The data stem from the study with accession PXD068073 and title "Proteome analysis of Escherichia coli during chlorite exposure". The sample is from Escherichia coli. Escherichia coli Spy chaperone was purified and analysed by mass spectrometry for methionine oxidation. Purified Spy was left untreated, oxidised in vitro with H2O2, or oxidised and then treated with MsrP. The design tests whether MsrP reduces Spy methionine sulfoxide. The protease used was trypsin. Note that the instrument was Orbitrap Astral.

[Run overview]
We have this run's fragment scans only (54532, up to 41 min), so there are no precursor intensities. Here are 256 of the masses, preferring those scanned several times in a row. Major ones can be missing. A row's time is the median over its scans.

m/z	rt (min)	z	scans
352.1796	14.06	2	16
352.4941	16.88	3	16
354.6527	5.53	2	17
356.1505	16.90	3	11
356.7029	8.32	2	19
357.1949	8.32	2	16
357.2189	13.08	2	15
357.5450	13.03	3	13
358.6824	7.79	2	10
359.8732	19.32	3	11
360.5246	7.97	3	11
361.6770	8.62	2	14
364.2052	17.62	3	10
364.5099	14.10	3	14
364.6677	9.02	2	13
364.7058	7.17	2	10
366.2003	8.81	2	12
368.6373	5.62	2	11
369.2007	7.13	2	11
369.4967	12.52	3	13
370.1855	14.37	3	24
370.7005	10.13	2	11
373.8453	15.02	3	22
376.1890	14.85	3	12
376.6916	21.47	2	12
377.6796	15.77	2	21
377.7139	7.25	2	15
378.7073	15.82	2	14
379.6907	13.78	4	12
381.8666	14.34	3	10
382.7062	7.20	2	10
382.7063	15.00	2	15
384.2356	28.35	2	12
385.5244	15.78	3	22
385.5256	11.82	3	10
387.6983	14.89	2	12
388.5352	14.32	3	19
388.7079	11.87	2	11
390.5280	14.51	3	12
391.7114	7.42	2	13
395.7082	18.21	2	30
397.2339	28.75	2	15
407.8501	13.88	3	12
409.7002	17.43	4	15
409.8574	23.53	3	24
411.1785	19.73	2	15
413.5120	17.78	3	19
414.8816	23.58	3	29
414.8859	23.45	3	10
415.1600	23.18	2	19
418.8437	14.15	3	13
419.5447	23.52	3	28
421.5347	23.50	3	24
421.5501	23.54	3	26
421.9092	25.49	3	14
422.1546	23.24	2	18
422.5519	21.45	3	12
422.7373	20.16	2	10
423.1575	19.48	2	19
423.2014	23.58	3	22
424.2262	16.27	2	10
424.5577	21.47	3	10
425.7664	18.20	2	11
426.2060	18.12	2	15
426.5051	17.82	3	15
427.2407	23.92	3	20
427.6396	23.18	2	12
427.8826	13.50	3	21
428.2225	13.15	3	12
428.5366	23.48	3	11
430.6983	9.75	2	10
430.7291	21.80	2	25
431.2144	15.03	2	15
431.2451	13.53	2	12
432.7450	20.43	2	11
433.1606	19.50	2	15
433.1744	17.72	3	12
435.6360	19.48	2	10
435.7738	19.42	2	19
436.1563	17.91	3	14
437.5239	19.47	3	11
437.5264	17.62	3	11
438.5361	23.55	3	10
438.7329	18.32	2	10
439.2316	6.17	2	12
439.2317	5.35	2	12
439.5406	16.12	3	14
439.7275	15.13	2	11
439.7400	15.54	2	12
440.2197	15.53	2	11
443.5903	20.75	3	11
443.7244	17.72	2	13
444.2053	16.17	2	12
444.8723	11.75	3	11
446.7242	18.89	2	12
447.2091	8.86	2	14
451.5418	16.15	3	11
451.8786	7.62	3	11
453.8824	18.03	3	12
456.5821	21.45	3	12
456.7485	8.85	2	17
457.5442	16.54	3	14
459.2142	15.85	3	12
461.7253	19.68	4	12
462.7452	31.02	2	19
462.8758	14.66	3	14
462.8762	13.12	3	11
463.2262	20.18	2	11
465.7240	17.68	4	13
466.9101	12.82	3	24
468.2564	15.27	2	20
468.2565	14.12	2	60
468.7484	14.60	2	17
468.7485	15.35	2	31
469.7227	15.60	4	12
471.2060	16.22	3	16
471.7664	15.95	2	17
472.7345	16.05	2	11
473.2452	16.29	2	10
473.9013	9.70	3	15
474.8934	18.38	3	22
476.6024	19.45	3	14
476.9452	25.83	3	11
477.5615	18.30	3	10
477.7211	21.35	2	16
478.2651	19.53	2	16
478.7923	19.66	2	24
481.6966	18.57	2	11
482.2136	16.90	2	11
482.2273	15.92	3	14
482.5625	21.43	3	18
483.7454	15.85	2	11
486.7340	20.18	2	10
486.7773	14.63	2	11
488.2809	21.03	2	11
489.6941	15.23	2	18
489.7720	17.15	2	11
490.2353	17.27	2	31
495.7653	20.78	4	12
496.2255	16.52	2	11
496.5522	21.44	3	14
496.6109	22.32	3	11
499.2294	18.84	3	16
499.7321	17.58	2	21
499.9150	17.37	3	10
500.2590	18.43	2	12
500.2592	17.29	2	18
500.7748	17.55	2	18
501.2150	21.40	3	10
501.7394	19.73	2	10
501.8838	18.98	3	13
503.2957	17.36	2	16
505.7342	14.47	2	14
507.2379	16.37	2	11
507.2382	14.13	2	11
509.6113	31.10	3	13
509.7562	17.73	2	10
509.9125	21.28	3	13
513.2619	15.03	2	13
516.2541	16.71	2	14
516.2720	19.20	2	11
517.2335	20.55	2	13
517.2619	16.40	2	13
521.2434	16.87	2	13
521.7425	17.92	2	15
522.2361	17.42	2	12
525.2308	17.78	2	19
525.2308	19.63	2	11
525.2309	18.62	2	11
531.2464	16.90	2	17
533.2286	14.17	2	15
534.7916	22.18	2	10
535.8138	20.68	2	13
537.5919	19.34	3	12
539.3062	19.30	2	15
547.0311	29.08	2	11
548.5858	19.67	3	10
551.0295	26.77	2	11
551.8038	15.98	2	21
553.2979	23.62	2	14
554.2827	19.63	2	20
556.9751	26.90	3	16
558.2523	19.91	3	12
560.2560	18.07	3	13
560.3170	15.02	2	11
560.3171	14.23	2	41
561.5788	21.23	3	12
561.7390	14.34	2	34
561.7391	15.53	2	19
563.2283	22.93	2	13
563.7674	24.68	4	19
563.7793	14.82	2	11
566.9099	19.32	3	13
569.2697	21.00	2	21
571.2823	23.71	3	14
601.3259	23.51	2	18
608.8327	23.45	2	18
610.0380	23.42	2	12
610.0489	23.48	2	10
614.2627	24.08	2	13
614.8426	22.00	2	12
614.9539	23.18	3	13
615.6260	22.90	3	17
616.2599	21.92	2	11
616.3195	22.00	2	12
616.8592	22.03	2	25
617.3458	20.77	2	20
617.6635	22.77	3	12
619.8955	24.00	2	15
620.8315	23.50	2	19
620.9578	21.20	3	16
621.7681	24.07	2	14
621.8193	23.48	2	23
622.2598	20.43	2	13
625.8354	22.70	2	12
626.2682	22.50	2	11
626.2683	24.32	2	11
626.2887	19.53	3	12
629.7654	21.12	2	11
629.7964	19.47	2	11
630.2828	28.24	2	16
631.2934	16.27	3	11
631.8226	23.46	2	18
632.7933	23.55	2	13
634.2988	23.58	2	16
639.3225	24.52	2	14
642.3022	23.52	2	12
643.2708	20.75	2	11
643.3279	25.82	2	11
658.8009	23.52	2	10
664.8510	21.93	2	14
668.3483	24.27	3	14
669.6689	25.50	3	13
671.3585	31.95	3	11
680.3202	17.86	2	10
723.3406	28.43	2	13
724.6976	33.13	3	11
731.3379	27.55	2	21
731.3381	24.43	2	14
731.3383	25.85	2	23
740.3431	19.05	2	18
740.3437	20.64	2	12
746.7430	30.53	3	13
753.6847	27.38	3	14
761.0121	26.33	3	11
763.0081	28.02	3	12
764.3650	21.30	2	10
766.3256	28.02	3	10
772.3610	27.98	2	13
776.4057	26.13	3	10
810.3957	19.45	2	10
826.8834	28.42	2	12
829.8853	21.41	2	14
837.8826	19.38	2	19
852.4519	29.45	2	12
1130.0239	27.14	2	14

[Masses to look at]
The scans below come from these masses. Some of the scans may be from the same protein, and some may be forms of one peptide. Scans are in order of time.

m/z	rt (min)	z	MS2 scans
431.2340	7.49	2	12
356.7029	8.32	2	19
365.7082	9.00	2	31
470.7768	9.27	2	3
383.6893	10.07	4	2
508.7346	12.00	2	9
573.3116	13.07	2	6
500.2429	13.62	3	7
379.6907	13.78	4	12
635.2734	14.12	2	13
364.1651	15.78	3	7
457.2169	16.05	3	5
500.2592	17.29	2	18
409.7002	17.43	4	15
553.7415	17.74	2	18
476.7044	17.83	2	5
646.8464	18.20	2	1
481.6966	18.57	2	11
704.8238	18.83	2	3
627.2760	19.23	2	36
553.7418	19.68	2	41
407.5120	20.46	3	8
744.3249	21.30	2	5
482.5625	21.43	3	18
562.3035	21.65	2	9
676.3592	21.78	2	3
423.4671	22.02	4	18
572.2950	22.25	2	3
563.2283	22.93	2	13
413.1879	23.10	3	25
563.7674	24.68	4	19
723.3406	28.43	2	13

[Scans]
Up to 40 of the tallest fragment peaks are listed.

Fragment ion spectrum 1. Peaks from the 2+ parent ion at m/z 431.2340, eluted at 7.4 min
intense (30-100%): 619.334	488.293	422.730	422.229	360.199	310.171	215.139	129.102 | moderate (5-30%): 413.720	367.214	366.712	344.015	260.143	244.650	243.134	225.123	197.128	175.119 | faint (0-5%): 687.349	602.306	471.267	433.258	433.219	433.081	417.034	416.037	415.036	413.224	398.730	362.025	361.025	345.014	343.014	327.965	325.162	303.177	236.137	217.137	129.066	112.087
Marked peaks: [(175.119, "y1 +R"), (303.177, "y2 +Q"), (360.199, "y3 +G"), (488.293, "y4 +K"), (244.650, "y4^2+"), (619.334, "y5 +M"), (310.171, "y5^2+"), (366.712, "y6^2+ +I"), (243.134, "b2 +EI"), (687.349, "b6"), (471.267, "y4-17"), (236.137, "y4-17^2+"), (602.306, "y5-17"), (225.123, "b2-18"), (215.139, "a2"), (422.229, "precursor-18^2+"), (260.143, "int MK"), (112.087, "Imm-R-17")]
Rank 1: EIMKGQR
Confidence in the match: near certain, 99%
Other contenders: -
From: Periplasmic chaperone Spy (spy, P77754)

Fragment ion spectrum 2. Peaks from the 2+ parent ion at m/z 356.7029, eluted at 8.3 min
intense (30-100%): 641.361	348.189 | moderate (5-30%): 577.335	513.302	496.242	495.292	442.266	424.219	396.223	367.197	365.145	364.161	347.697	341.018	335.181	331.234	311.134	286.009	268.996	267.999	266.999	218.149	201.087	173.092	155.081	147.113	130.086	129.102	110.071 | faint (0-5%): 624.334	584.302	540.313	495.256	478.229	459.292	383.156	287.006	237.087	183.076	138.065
Marked peaks: [(147.113, "y1 +K"), (218.149, "y2 +A"), (331.234, "y3 +I"), (459.292, "y4 +Q"), (641.361, "y6 +E(-h2o)A"), (183.076, "b2 +AE(-h2o)"), (495.256, "b5 +AQI"), (129.102, "y1-18"), (130.086, "y1-17"), (442.266, "y4-17"), (513.302, "y5-17"), (624.334, "y6-17"), (364.161, "b4-18"), (365.145, "b4-17"), (478.229, "b5-17"), (155.081, "a2"), (347.697, "precursor-18^2+"), (348.189, "precursor-17^2+"), (311.134, "int E(-h2o)AQ"), (424.219, "int E(-h2o)AQI")]
Rank 1: AE(-h2o)AQIAK
Confidence in the match: very likely, 85%
Other contenders: -
From: Periplasmic chaperone Spy (spy, P77754)

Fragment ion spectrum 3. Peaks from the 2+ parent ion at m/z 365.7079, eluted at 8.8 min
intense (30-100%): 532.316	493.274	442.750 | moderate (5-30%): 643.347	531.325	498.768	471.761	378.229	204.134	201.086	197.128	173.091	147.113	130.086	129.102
Marked peaks: nothing assigned
Rank 1: no reliable match

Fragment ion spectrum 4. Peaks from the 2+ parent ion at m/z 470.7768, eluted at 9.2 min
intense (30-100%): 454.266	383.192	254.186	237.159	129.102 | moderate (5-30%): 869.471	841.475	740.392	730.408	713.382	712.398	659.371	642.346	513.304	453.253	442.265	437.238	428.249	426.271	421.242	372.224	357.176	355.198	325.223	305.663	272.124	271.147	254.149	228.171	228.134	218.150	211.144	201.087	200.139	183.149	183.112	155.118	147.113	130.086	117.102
Marked peaks: [(147.113, "y1 +K"), (218.150, "y2 +A"), (442.265, "y4 +Q(-nh3)I"), (513.304, "y5 +A"), (642.346, "y6 +E"), (713.382, "y7 +A"), (841.475, "y8 +K"), (421.242, "y8^2+"), (228.171, "b2 +VK"), (428.249, "b4 +AE"), (305.663, "b6^2+ +AQ(-nh3)"), (129.102, "y1-18"), (130.086, "y1-17"), (200.139, "y2-18"), (211.144, "b2-17"), (272.124, "int AEA")]
Rank 1: VKAEAQ(-nh3)IAK
Confidence in the match: likely, 75%
Other contenders: -
From: Periplasmic chaperone Spy (spy, P77754), if the peptide is right

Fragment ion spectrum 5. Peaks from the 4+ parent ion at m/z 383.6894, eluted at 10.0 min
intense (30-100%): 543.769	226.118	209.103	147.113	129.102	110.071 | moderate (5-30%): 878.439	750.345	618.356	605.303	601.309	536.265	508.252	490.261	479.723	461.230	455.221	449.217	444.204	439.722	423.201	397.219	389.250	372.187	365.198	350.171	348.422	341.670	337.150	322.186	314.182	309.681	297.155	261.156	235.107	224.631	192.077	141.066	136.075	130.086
Marked peaks: [(147.113, "y1 +K"), (261.156, "y2 +N"), (490.261, "y4 +TQ"), (750.345, "y6 +ME"), (444.204, "y7^2+ +H"), (479.723, "y8^2+ +A"), (536.265, "y9^2+ +L"), (314.182, "b3 +KAN"), (129.102, "y1-18"), (130.086, "y1-17"), (372.187, "y3-17"), (297.155, "b3-17"), (397.219, "b4-64"), (322.186, "int LAH"), (110.071, "Imm-H")]
Rank 1: KANM(ox)LAHMETQNK
Confidence in the match: near certain, 99%
Other contenders: -
From: Periplasmic chaperone Spy (spy, P77754)

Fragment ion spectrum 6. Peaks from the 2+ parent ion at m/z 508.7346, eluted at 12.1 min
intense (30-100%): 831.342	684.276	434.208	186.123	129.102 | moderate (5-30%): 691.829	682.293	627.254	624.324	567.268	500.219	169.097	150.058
Marked peaks: [(150.058, "y1 +M"), (627.254, "y5"), (684.276, "y6 +G"), (831.342, "y7 +F"), (186.123, "b2 +GK"), (624.324, "b6"), (434.208, "b8^2+ +QD"), (169.097, "b2-17"), (500.219, "precursor-17^2+")]
Rank 1: GKFGPHQDM
Confidence in the match: near certain, 99%
Other contenders: -
From: Periplasmic chaperone Spy (spy, P77754)

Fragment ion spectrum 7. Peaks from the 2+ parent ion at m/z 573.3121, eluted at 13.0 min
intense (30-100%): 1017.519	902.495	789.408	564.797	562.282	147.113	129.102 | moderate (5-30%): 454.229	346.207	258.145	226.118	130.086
Marked peaks: [(147.113, "y1 +K"), (346.207, "y3 +AQ"), (562.282, "y5 +TD"), (789.408, "y7 +NL"), (902.495, "y8 +L"), (1017.519, "y9 +D"), (129.102, "y1-18"), (130.086, "y1-17"), (258.145, "y2-17"), (226.118, "b2-18"), (454.229, "b4-17"), (564.797, "precursor-17^2+")]
Rank 1: KDLNLTDAQK
Confidence in the match: near certain, 99%
Other contenders: -
From: Periplasmic chaperone Spy (spy, P77754)

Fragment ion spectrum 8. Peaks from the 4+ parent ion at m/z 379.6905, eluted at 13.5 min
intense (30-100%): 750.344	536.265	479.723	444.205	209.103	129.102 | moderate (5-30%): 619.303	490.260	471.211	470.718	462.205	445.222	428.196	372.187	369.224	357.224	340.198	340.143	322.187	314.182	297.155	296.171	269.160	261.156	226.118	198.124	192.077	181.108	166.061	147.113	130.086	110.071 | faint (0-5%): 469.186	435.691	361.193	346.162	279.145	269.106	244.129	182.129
Against scan 5, the neutral mass is about 16.00 Da lighter. Shared peaks include scan 5's b3, y1, y2, y4, y6, y7^2+, y8^2+ and y9^2+.
Marked peaks: [(147.113, "y1 +K"), (261.156, "y2 +N"), (490.260, "y4 +TQ"), (619.303, "y5 +E"), (750.344, "y6 +M"), (444.205, "y7^2+ +H"), (479.723, "y8^2+ +A"), (536.265, "y9^2+ +L"), (314.182, "b3 +KAN"), (445.222, "b4 +M"), (129.102, "y1-18"), (130.086, "y1-17"), (244.129, "y2-17"), (372.187, "y3-17"), (435.691, "y7-17^2+"), (470.718, "y8-18^2+"), (471.211, "y8-17^2+"), (182.129, "b2-18"), (296.171, "b3-18"), (297.155, "b3-17"), (428.196, "b4-17"), (181.108, "int AH-28"), (209.103, "int AH"), (269.106, "int HM"), (322.187, "int LAH"), (340.143, "int AHM"), (469.186, "int AHME"), (110.071, "Imm-H")]
Rank 1: KANMLAHMETQNK
Confidence in the match: near certain, 99%
Other contenders: -
From: Periplasmic chaperone Spy (spy, P77754)

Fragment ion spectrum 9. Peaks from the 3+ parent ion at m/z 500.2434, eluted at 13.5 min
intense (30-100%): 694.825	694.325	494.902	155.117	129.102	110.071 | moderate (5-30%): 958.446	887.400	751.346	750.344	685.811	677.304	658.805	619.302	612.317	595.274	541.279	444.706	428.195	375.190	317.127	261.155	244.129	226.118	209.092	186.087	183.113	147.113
Marked peaks: nothing assigned
Rank 1: unidentified

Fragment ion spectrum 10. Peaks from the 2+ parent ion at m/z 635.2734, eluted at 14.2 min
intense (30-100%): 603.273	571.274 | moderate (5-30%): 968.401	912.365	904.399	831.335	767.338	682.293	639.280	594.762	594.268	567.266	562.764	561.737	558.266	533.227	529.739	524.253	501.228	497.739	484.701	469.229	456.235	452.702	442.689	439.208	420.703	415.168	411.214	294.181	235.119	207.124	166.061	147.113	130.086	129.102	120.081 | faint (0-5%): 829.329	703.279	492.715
Marked peaks: [(147.113, "y1 +K"), (294.181, "y2 +F"), (703.279, "y5 +DM(ox)M(ox)"), (831.335, "y6 +Q"), (968.401, "y7 +H"), (484.701, "y7^2+"), (533.227, "y8^2+ +P"), (561.737, "y9^2+ +G"), (439.208, "b4"), (567.266, "b5 +Q"), (682.293, "b6 +D"), (829.329, "b7 +M(ox)"), (415.168, "b7^2+"), (129.102, "y1-18"), (130.086, "y1-17"), (524.253, "y4-64"), (639.280, "y5-64"), (767.338, "y6-64"), (904.399, "y7-64"), (452.702, "y7-64^2+"), (501.228, "y8-64^2+"), (529.739, "y9-64^2+"), (912.365, "b8-64"), (411.214, "a4"), (603.273, "precursor-64^2+"), (120.081, "Imm-F")]
Rank 1: FGPHQDM(ox)M(ox)FK
Confidence in the match: near certain, 99%
Other contenders: -
From: Periplasmic chaperone Spy (spy, P77754)

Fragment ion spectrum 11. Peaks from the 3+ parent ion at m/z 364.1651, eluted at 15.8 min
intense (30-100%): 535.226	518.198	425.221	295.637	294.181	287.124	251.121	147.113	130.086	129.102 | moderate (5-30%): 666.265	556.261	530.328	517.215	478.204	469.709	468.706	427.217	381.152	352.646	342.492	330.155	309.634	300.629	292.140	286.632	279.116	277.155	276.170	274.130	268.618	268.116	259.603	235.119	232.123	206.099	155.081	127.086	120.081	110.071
Marked peaks: [(147.113, "y1 +K"), (294.181, "y2 +F"), (425.221, "y3 +M"), (556.261, "y4 +M"), (468.706, "y7^2+ +HQD"), (155.081, "b2 +GP"), (292.140, "b3 +H"), (535.226, "b5 +QD"), (268.116, "b5^2+"), (666.265, "b6 +M"), (129.102, "y1-18"), (130.086, "y1-17"), (276.170, "y2-18"), (277.155, "y2-17"), (274.130, "b3-18"), (517.215, "b5-18"), (518.198, "b5-17"), (259.603, "b5-17^2+"), (127.086, "a2"), (235.119, "int PH"), (251.121, "int MF-28"), (279.116, "int MF"), (381.152, "int HQD"), (478.204, "int PHQD"), (110.071, "Imm-H"), (120.081, "Imm-F")]
Rank 1: GPHQDMMFK
Confidence in the match: near certain, 99%
Other contenders: -
From: Periplasmic chaperone Spy (spy, P77754)

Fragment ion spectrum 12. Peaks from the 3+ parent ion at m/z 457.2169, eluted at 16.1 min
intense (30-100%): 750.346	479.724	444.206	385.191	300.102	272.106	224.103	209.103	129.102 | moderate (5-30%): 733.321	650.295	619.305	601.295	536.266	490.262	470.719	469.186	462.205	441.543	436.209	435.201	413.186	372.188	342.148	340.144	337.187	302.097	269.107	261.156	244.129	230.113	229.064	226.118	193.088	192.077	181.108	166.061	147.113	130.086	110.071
Marked peaks: nothing assigned
Rank 1: unidentified

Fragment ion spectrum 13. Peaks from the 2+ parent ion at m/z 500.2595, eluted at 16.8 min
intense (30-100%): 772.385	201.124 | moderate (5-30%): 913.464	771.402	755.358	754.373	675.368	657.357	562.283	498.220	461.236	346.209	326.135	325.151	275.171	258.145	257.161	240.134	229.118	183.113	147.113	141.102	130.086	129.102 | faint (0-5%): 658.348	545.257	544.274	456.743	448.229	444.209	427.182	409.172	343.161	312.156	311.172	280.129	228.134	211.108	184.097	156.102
Marked peaks: [(147.113, "y1 +K"), (275.171, "y2 +Q"), (346.209, "y3 +A"), (461.236, "y4 +D"), (544.274, "y5 +T(-h2o)"), (657.357, "y6 +L"), (771.402, "y7 +N"), (229.118, "b2 +DL"), (343.161, "b3 +N"), (129.102, "y1-18"), (130.086, "y1-17"), (257.161, "y2-18"), (258.145, "y2-17"), (444.209, "y4-17"), (754.373, "y7-17"), (211.108, "b2-18"), (325.151, "b3-18"), (326.135, "b3-17"), (201.124, "a2"), (228.134, "int LN"), (311.172, "int NLT(-h2o)"), (312.156, "int LT(-h2o)D")]
Rank 1: DLNLT(-h2o)DAQK
Confidence in the match: long shot, 30%
Other contenders: -
From: Periplasmic chaperone Spy (spy, P77754), if the peptide is right

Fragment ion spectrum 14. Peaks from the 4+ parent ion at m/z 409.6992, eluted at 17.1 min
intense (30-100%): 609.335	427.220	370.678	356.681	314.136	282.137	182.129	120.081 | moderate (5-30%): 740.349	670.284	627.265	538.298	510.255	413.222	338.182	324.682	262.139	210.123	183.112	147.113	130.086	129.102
Marked peaks: [(147.113, "y1 +K"), (262.139, "y2 +D"), (510.255, "y4 +TF"), (627.265, "b5"), (314.136, "b5^2+"), (740.349, "b6 +I"), (370.678, "b6^2+"), (427.220, "b7^2+ +I"), (129.102, "y1-18"), (130.086, "y1-17"), (120.081, "Imm-F")]
Rank 1: RAM(ox)HDIIASDTFDK
Confidence in the match: very likely, 90%
Other contenders: -
From: Periplasmic chaperone Spy (spy, P77754)

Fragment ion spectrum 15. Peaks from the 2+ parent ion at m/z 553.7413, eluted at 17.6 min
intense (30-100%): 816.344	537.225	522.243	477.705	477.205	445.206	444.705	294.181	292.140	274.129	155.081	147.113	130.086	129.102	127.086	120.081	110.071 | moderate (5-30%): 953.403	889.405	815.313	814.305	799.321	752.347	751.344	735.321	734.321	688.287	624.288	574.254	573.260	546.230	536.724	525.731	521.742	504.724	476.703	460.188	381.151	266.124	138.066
Relative to scan 11, this peptide measures about 15.99 Da heavier. The peaks in common include scan 11's b2, b3, y1 and y2. Moved by the same mass, divided by the ion's charge: that scan's y7^2+ to 476.703.
Marked peaks: [(147.113, "y1 +K"), (294.181, "y2 +F"), (476.703, "y7^2+"), (155.081, "b2 +GP"), (292.140, "b3 +H"), (129.102, "y1-18"), (130.086, "y1-17"), (751.344, "y6-64"), (444.705, "y7-64^2+"), (274.129, "b3-18"), (127.086, "a2"), (521.742, "precursor-64^2+"), (266.124, "int HQ"), (381.151, "int HQD"), (110.071, "Imm-H"), (120.081, "Imm-F")]
Rank 1: GPHQDM(ox)MFK
Confidence in the match: likely, 65%
Other contenders: GPHQDMM(ox)FK - long shot, 35%
From: Periplasmic chaperone Spy (spy, P77754)

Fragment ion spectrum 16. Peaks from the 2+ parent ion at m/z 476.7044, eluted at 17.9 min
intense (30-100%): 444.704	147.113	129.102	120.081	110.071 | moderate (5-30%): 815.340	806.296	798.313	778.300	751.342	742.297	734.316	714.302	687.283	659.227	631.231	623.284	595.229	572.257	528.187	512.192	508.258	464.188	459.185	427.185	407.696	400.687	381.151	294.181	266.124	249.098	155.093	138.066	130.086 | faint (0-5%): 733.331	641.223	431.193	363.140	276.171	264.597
Compared with scan 11, the neutral mass is about 138.08 Da lighter. The peaks in common include that scan's y1 and y2. Moved by the same mass: that scan's b6 to 528.187 (b4 here).
Marked peaks: [(147.113, "y1 +K"), (294.181, "y2 +F"), (572.257, "y4 +M(ox)M"), (687.283, "y5 +D"), (815.340, "y6 +Q"), (266.124, "b2 +HQ"), (381.151, "b3 +D"), (528.187, "b4 +M(ox)"), (264.597, "b4^2+"), (659.227, "b5 +M"), (806.296, "b6 +F"), (129.102, "y1-18"), (130.086, "y1-17"), (276.171, "y2-18"), (508.258, "y4-64"), (623.284, "y5-64"), (751.342, "y6-64"), (798.313, "y6-17"), (249.098, "b2-17"), (363.140, "b3-18"), (464.188, "b4-64"), (595.229, "b5-64"), (742.297, "b6-64"), (631.231, "a5"), (778.300, "a6"), (444.704, "precursor-64^2+"), (110.071, "Imm-H"), (120.081, "Imm-F")]
Rank 1: HQDM(ox)MFK
Confidence in the match: likely, 75%
Other contenders: HQDMM(ox)FK - long shot, 25%
From: Periplasmic chaperone Spy (spy, P77754)

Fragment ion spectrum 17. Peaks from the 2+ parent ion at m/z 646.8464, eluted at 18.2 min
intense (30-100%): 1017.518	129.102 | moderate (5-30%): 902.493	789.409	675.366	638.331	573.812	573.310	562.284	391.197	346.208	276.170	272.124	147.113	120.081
Against scan 7, this peptide measures about 147.07 Da heavier. Recurring here: scan 7's y1, y3, y5, y7, y8 and y9.
Marked peaks: [(147.113, "y1 +K"), (346.208, "y3 +AQ"), (562.284, "y5 +TD"), (675.366, "y6 +L"), (789.409, "y7 +N"), (902.493, "y8 +L"), (1017.518, "y9 +D"), (573.310, "y10^2+ +K"), (276.170, "b2 +FK"), (391.197, "b3 +D"), (129.102, "y1-18"), (638.331, "precursor-17^2+"), (120.081, "Imm-F")]
Rank 1: FKDLNLTDAQK
Confidence in the match: near certain, 99%
Other contenders: -
From: Periplasmic chaperone Spy (spy, P77754)

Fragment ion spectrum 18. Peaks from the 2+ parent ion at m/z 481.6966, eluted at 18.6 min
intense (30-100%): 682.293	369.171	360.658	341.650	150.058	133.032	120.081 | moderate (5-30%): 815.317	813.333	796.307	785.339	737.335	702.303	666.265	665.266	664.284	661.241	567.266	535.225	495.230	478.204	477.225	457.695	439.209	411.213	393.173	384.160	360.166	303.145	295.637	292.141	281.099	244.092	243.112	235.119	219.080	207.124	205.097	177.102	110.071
Compared with scan 10, this peptide measures about 307.15 Da lighter. Recurring here: scan 10's b4, b5 and b6. Moved by the same mass: scan 10's y7 to 661.241 (y5 here).
Marked peaks: [(150.058, "y1 +M"), (281.099, "y2 +M"), (661.241, "y5 +HQD"), (815.317, "y7 +GP"), (205.097, "b2 +FG"), (439.209, "b4 +PH"), (567.266, "b5 +Q"), (682.293, "b6 +D"), (341.650, "b6^2+"), (813.333, "b7 +M"), (664.284, "b6-18"), (665.266, "b6-17"), (796.307, "b7-17"), (177.102, "a2"), (411.213, "a4"), (785.339, "a7"), (207.124, "int PH-28"), (235.119, "int PH"), (244.092, "int QD"), (292.141, "int GPH"), (478.204, "int PHQD"), (110.071, "Imm-H"), (120.081, "Imm-F")]
Rank 1: FGPHQDMM
Confidence in the match: near certain, 99%
Other contenders: -
From: Periplasmic chaperone Spy (spy, P77754)

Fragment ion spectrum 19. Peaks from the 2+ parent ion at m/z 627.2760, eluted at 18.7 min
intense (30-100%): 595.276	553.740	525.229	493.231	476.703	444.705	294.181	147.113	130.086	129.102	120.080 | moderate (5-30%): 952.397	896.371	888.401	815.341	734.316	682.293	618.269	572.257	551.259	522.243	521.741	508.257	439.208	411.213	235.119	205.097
Compared with scan 10, this peptide measures about 15.99 Da lighter. Recurring here: that scan's b4, b6, y1 and y2. Moved by the same mass, divided by the ion's charge: scan 10's y6 to 815.341, y7 to 952.397, y7^2+ to 476.703, y8^2+ to 525.229, y9^2+ to 553.740.
Marked peaks: [(147.113, "y1 +K"), (294.181, "y2 +F"), (572.257, "y4 +M(ox)M"), (815.341, "y6 +QD"), (952.397, "y7 +H"), (476.703, "y7^2+"), (525.229, "y8^2+ +P"), (553.740, "y9^2+ +G"), (205.097, "b2 +FG"), (439.208, "b4 +PH"), (682.293, "b6 +QD"), (129.102, "y1-18"), (130.086, "y1-17"), (508.257, "y4-64"), (888.401, "y7-64"), (444.705, "y7-64^2+"), (493.231, "y8-64^2+"), (521.741, "y9-64^2+"), (896.371, "b8-64"), (411.213, "a4"), (595.276, "precursor-64^2+"), (618.269, "precursor-18^2+"), (235.119, "int PH"), (120.080, "Imm-F")]
Rank 1: FGPHQDM(ox)MFK
Confidence in the match: likely, 65%
Other contenders: FGPHQDMM(ox)FK - long shot, 35%
From: Periplasmic chaperone Spy (spy, P77754)

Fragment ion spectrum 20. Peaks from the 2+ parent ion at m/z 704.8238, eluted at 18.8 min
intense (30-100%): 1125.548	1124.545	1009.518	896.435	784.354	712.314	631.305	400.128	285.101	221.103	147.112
Marked peaks: [(147.112, "y1 +K"), (712.314, "y6"), (896.435, "y8 +IA"), (1009.518, "y9 +I"), (1124.545, "y10 +D"), (631.305, "y11^2+ +H"), (285.101, "b2 +M(ox)H"), (400.128, "b3 +D"), (221.103, "b2-64"), (1125.548, "y10 M+1")]
Rank 1: M(ox)HDIIASDTFDK
Confidence in the match: near certain, 99%
Other contenders: -
From: Periplasmic chaperone Spy (spy, P77754)

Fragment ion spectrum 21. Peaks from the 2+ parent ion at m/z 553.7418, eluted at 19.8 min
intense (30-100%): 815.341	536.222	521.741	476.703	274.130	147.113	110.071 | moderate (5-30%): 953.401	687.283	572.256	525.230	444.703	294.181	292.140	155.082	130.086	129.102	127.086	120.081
Against scan 11, this peptide measures about 16.00 Da heavier. Shared peaks include that scan's b2, b3, y1 and y2. Shifted by that mass, divided by the ion's charge: that scan's y4 to 572.256, y7^2+ to 476.703.
Marked peaks: [(147.113, "y1 +K"), (294.181, "y2 +F"), (572.256, "y4 +M(ox)M"), (687.283, "y5 +D"), (815.341, "y6 +Q"), (476.703, "y7^2+ +H"), (525.230, "y8^2+ +P"), (155.082, "b2 +GP"), (292.140, "b3 +H"), (129.102, "y1-18"), (130.086, "y1-17"), (444.703, "y7-64^2+"), (274.130, "b3-18"), (127.086, "a2"), (521.741, "precursor-64^2+"), (110.071, "Imm-H"), (120.081, "Imm-F")]
Rank 1: GPHQDM(ox)MFK
Confidence in the match: toss-up, 55%
Other contenders: GPHQDMM(ox)FK - toss-up, 40%
From: Periplasmic chaperone Spy (spy, P77754)

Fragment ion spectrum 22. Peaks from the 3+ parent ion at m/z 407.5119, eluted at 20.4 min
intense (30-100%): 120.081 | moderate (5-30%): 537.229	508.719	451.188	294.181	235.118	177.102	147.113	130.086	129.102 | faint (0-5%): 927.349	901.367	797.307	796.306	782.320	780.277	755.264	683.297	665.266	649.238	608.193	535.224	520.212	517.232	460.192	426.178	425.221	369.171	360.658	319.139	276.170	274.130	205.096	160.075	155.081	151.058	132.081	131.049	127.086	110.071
Compared with scan 10, the neutral mass is about 49.02 Da lighter. Shared peaks include scan 10's y1 and y2. Moved by the same mass, divided by the ion's charge: that scan's y6 to 782.320, y7^2+ to 460.192, y8^2+ to 508.719, y9^2+ to 537.229.
Marked peaks: [(147.113, "y1 +K"), (294.181, "y2 +F"), (425.221, "y3 +M"), (782.320, "y6 +Q(-nh3)DM"), (460.192, "y7^2+ +H"), (508.719, "y8^2+ +P"), (537.229, "y9^2+ +G"), (205.096, "b2 +FG"), (665.266, "b6"), (796.306, "b7 +M"), (927.349, "b8 +M"), (129.102, "y1-18"), (130.086, "y1-17"), (276.170, "y2-18"), (901.367, "y7-18"), (451.188, "y7-18^2+"), (177.102, "a2"), (127.086, "int GP-28"), (155.081, "int GP"), (235.118, "int PH"), (110.071, "Imm-H"), (120.081, "Imm-F")]
Rank 1: FGPHQ(-nh3)DMMFK
Confidence in the match: likely, 70%
Other contenders: -
From: Periplasmic chaperone Spy (spy, P77754), if the peptide is right

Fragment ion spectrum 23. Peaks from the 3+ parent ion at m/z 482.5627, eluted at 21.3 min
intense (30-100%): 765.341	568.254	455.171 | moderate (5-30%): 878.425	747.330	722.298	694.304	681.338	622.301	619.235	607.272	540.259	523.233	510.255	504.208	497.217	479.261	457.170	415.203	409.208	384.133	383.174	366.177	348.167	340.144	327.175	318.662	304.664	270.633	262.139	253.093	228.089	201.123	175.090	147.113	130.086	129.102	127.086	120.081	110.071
Against scan 14, this peptide measures about 190.10 Da lighter. The peaks in common include that scan's y1, y2 and y4.
Marked peaks: [(147.113, "y1 +K"), (262.139, "y2 +D"), (409.208, "y3 +F"), (510.255, "y4 +T"), (607.272, "y5 +D(-h2o)"), (694.304, "y6 +S"), (765.341, "y7 +A"), (383.174, "y7^2+"), (878.425, "y8 +I"), (622.301, "y11^2+ +HDI"), (415.203, "y11^3+"), (340.144, "b3 +AMH"), (455.171, "b4 +D"), (228.089, "b4^2+"), (568.254, "b5 +I"), (681.338, "b6 +I"), (129.102, "y1-18"), (130.086, "y1-17"), (747.330, "y7-18"), (175.090, "a2"), (540.259, "a5"), (253.093, "int HD"), (366.177, "int HDI"), (384.133, "int MHD"), (479.261, "int HDII"), (497.217, "int MHDI"), (110.071, "Imm-H"), (120.081, "Imm-F")]
Rank 1: AMHDIIASD(-h2o)TFDK
Confidence in the match: likely, 70%
Other contenders: AMHDIIAS(-h2o)DTFDK - long shot, 15%
From: Periplasmic chaperone Spy (spy, P77754)

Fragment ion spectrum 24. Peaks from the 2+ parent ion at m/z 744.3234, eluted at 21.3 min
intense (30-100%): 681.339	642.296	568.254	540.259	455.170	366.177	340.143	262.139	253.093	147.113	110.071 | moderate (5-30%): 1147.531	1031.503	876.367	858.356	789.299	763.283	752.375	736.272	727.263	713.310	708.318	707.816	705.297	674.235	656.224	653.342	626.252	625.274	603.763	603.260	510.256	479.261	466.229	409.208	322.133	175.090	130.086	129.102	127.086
Compared with scan 14, the neutral mass is about 148.14 Da lighter. Recurring here: that scan's y1, y2 and y4.
Marked peaks: [(147.113, "y1 +K"), (262.139, "y2 +D"), (409.208, "y3 +F"), (510.256, "y4 +T"), (736.272, "y6 +SD(al)"), (340.143, "b3 +AMH"), (455.170, "b4 +D"), (568.254, "b5 +I"), (681.339, "b6 +I"), (752.375, "b7 +A"), (129.102, "y1-18"), (130.086, "y1-17"), (789.299, "y7-18"), (322.133, "b3-18"), (175.090, "a2"), (540.259, "a5"), (653.342, "a6"), (253.093, "int HD"), (366.177, "int HDI"), (479.261, "int HDII"), (110.071, "Imm-H")]
Rank 1: AMHDIIASDTFDK with an aluminium ion in place of three protons (+23.958 Da) (unlocalised)
Confidence in the match: very likely, 90%
Other contenders: -
From: Periplasmic chaperone Spy (spy, P77754)

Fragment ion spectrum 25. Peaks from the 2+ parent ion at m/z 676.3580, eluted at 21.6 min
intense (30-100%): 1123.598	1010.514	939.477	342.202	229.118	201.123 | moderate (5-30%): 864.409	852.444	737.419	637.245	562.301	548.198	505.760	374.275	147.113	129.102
Marked peaks: [(147.113, "y1 +K"), (374.275, "y3 +KV"), (737.419, "y6 +TFD"), (852.444, "y7 +D"), (939.477, "y8 +S"), (1010.514, "y9 +A"), (505.760, "y9^2+"), (1123.598, "y10 +I"), (562.301, "y10^2+"), (229.118, "b2 +DI"), (342.202, "b3 +I"), (129.102, "y1-18"), (201.123, "a2")]
Rank 1: DIIASDTFDKVK
Confidence in the match: near certain, 99%
Other contenders: -
From: Periplasmic chaperone Spy (spy, P77754)

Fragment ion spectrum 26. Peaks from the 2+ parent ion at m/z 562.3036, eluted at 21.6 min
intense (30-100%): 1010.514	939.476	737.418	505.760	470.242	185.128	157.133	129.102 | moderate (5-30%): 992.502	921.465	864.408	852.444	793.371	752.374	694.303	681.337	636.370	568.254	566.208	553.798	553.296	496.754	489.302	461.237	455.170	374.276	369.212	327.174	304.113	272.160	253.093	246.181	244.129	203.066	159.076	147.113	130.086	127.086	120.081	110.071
Compared with scan 25, this peptide measures about 228.11 Da lighter. Shared peaks include scan 25's y1, y3, y6, y7, y8, y9 and y9^2+.
Marked peaks: [(147.113, "y1 +K"), (246.181, "y2 +V"), (374.276, "y3 +K"), (489.302, "y4 +D"), (636.370, "y5 +F"), (737.418, "y6 +T"), (369.212, "y6^2+"), (852.444, "y7 +D"), (939.476, "y8 +S"), (470.242, "y8^2+"), (1010.514, "y9 +A"), (505.760, "y9^2+"), (185.128, "b2 +IA"), (272.160, "b3 +S"), (129.102, "y1-18"), (130.086, "y1-17"), (921.465, "y8-18"), (461.237, "y8-18^2+"), (992.502, "y9-18"), (496.754, "y9-18^2+"), (157.133, "a2"), (553.296, "precursor-18^2+"), (159.076, "int AS"), (203.066, "int SD"), (244.129, "int DK"), (304.113, "int SDT"), (120.081, "Imm-F"), (553.798, "precursor-18^2+ M+1")]
Rank 1: IASDTFDKVK
Confidence in the match: near certain, 99%
Other contenders: -
From: Periplasmic chaperone Spy (spy, P77754)

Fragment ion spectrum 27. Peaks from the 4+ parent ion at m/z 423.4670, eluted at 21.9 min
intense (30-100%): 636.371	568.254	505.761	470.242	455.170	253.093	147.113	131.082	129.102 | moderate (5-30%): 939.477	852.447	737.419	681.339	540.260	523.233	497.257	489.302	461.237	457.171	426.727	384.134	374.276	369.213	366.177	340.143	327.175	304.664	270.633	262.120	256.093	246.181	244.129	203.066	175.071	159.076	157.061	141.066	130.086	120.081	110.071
Relative to scan 25, this peptide measures about 339.14 Da heavier. Recurring here: scan 25's y1, y3, y6, y7, y8 and y9^2+. Shifted by that mass: scan 25's b2 to 568.254 (b5 here), b3 to 681.339 (b6 here).
Marked peaks: [(147.113, "y1 +K"), (246.181, "y2 +V"), (374.276, "y3 +K"), (489.302, "y4 +D"), (636.371, "y5 +F"), (737.419, "y6 +T"), (369.213, "y6^2+"), (852.447, "y7 +D"), (426.727, "y7^2+"), (939.477, "y8 +S"), (470.242, "y8^2+"), (505.761, "y9^2+ +A"), (340.143, "b3 +AMH"), (455.170, "b4 +D"), (568.254, "b5 +I"), (681.339, "b6 +I"), (129.102, "y1-18"), (130.086, "y1-17"), (461.237, "y8-18^2+"), (540.260, "a5"), (131.082, "int AS-28"), (141.066, "int AS-18"), (159.076, "int AS"), (175.071, "int SD-28"), (203.066, "int SD"), (244.129, "int DK"), (253.093, "int HD"), (366.177, "int HDI"), (384.134, "int MHD"), (110.071, "Imm-H"), (120.081, "Imm-F")]
Rank 1: AMHDIIASDTFDKVK
Confidence in the match: near certain, 99%
Other contenders: -
From: Periplasmic chaperone Spy (spy, P77754)

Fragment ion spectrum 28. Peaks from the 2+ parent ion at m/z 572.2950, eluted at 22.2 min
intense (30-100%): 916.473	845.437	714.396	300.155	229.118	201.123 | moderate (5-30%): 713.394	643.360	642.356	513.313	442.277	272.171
Marked peaks: [(272.171, "y2 +PR"), (442.277, "y4 +GI"), (513.313, "y5 +A"), (642.356, "y6 +E"), (713.394, "y7 +A"), (229.118, "b2 +DI"), (300.155, "b3 +A"), (201.123, "a2")]
Rank 1: DIAMAEAGIPR
Confidence in the match: near certain, 99%
Other contenders: -
From: Signaling pathway modulator ZraP (zraP, P0AAB0)

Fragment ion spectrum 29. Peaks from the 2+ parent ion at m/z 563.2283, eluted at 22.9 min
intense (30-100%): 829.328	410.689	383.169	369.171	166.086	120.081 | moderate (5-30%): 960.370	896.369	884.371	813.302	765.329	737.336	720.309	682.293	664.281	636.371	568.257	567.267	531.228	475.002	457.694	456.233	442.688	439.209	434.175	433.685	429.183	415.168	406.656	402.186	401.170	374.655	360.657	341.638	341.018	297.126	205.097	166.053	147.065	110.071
Relative to scan 10, this peptide measures about 144.09 Da lighter. Recurring here: that scan's b4, b5, b6, b7 and b7^2+.
Marked peaks: [(166.086, "y1 +F"), (297.126, "y2 +M"), (205.097, "b2 +FG"), (439.209, "b4 +PH"), (567.267, "b5 +Q"), (682.293, "b6 +D"), (829.328, "b7 +M(ox)"), (415.168, "b7^2+"), (960.370, "b8 +M"), (664.281, "b6-18"), (765.329, "b7-64"), (406.656, "b7-17^2+"), (896.369, "b8-64"), (531.228, "precursor-64^2+"), (110.071, "Imm-H"), (120.081, "Imm-F")]
Rank 1: FGPHQDM(ox)MF
Confidence in the match: near certain, 99%
Other contenders: -
From: Periplasmic chaperone Spy (spy, P77754)

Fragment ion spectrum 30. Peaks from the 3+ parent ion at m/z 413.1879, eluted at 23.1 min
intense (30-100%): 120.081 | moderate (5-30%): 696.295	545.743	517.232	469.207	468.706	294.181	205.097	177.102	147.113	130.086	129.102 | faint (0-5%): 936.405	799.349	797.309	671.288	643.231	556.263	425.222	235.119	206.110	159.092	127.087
Against scan 10, this peptide measures about 31.99 Da lighter. Shared peaks include scan 10's y1 and y2. Shifted by that mass, divided by the ion's charge: scan 10's y5 to 671.288, y6 to 799.349, y7 to 936.405, y7^2+ to 468.706, y8^2+ to 517.232.
Marked peaks: [(147.113, "y1 +K"), (294.181, "y2 +F"), (425.222, "y3 +M"), (556.263, "y4 +M"), (671.288, "y5 +D"), (799.349, "y6 +Q"), (936.405, "y7 +H"), (468.706, "y7^2+"), (517.232, "y8^2+ +P"), (545.743, "y9^2+ +G"), (205.097, "b2 +FG"), (129.102, "y1-18"), (130.086, "y1-17"), (177.102, "a2"), (235.119, "int PH"), (120.081, "Imm-F"), (469.207, "y7^2+ M+1")]
Rank 1: FGPHQDMMFK
Confidence in the match: near certain, 99%
Other contenders: -
From: Periplasmic chaperone Spy (spy, P77754)

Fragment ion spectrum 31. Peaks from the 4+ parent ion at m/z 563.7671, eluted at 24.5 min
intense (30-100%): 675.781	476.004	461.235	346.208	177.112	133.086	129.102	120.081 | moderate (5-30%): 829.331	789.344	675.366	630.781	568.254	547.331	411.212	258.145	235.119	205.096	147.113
Against scan 17, the neutral mass is about 959.36 Da heavier. Shared peaks include that scan's y1, y3 and y6.
Marked peaks: [(147.113, "y1 +K"), (346.208, "y3 +AQ"), (461.235, "y4 +D"), (675.366, "y6 +LT"), (205.096, "b2 +FG"), (829.331, "b7"), (675.781, "b11^2+"), (789.344, "b13^2+ +LN"), (129.102, "y1-18"), (258.145, "y2-17"), (235.119, "int PH"), (120.081, "Imm-F")]
Rank 1: FGPHQDM(ox)MFKDLNLTDAQK
Confidence in the match: likely, 75%
Other contenders: FGPHQDMM(ox)FKDLNLTDAQK - long shot, 10%
From: Periplasmic chaperone Spy (spy, P77754)

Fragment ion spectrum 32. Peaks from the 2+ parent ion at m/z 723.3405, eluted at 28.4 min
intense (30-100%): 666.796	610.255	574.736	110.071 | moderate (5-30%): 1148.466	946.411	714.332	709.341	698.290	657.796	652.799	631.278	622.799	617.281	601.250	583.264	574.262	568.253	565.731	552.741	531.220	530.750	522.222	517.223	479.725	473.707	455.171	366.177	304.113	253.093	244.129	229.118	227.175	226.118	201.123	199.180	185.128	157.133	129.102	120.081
Marked peaks: nothing assigned
Rank 1: unassigned

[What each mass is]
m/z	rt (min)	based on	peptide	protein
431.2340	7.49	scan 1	EIMKGQR	spy
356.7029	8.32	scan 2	AE(-h2o)AQIAK	spy
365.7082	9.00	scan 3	unknown	-
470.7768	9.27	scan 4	VKAEAQ(-nh3)IAK (uncertain)	spy, if the peptide is right
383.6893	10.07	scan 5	KANM(ox)LAHMETQNK	spy
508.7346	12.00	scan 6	GKFGPHQDM	spy
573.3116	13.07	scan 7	KDLNLTDAQK	spy
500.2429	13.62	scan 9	unknown	-
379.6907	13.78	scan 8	KANMLAHMETQNK	spy
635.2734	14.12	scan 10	FGPHQDM(ox)M(ox)FK	spy
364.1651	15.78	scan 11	GPHQDMMFK	spy
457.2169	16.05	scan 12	unknown	-
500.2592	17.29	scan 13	DLNLT(-h2o)DAQK (only a guess)	spy, if the peptide is right
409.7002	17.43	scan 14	RAM(ox)HDIIASDTFDK	spy
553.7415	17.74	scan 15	GPHQDM(ox)MFK (site uncertain)	spy
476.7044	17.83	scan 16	HQDM(ox)MFK (site uncertain)	spy
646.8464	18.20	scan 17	FKDLNLTDAQK	spy
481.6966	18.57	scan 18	FGPHQDMM	spy
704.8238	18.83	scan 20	M(ox)HDIIASDTFDK	spy
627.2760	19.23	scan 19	FGPHQDM(ox)MFK (site uncertain)	spy
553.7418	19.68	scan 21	GPHQDM(ox)MFK (site uncertain)	spy
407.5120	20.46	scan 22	FGPHQ(-nh3)DMMFK (uncertain)	spy, if the peptide is right
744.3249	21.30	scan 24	AMHDIIASDTFDK with an aluminium ion in place of three protons (+23.958 Da); the site is not settled	spy
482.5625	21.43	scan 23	AMHDIIASD(-h2o)TFDK (site uncertain)	spy
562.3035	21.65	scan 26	IASDTFDKVK	spy
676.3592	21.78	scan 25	DIIASDTFDKVK	spy
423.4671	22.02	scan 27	AMHDIIASDTFDKVK	spy
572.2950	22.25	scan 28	DIAMAEAGIPR	zraP
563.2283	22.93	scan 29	FGPHQDM(ox)MF	spy
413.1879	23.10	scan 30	FGPHQDMMFK	spy
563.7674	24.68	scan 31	FGPHQDM(ox)MFKDLNLTDAQK (site uncertain)	spy
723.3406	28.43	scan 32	unknown	-

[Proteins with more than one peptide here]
- Scans 1, 2, 5, 6, 7, 8, 10, 11, 14, 15, 16, 17, 18, 19, 20, 21, 23, 24, 25, 26, 27, 29, 30 and 31: 18 peptides of Periplasmic chaperone Spy (spy, P77754). These scans cover residues 42-62, 67-73, 85-107 and 113-125 of its 161 residues. Scans 4, 13 and 22 may belong here too.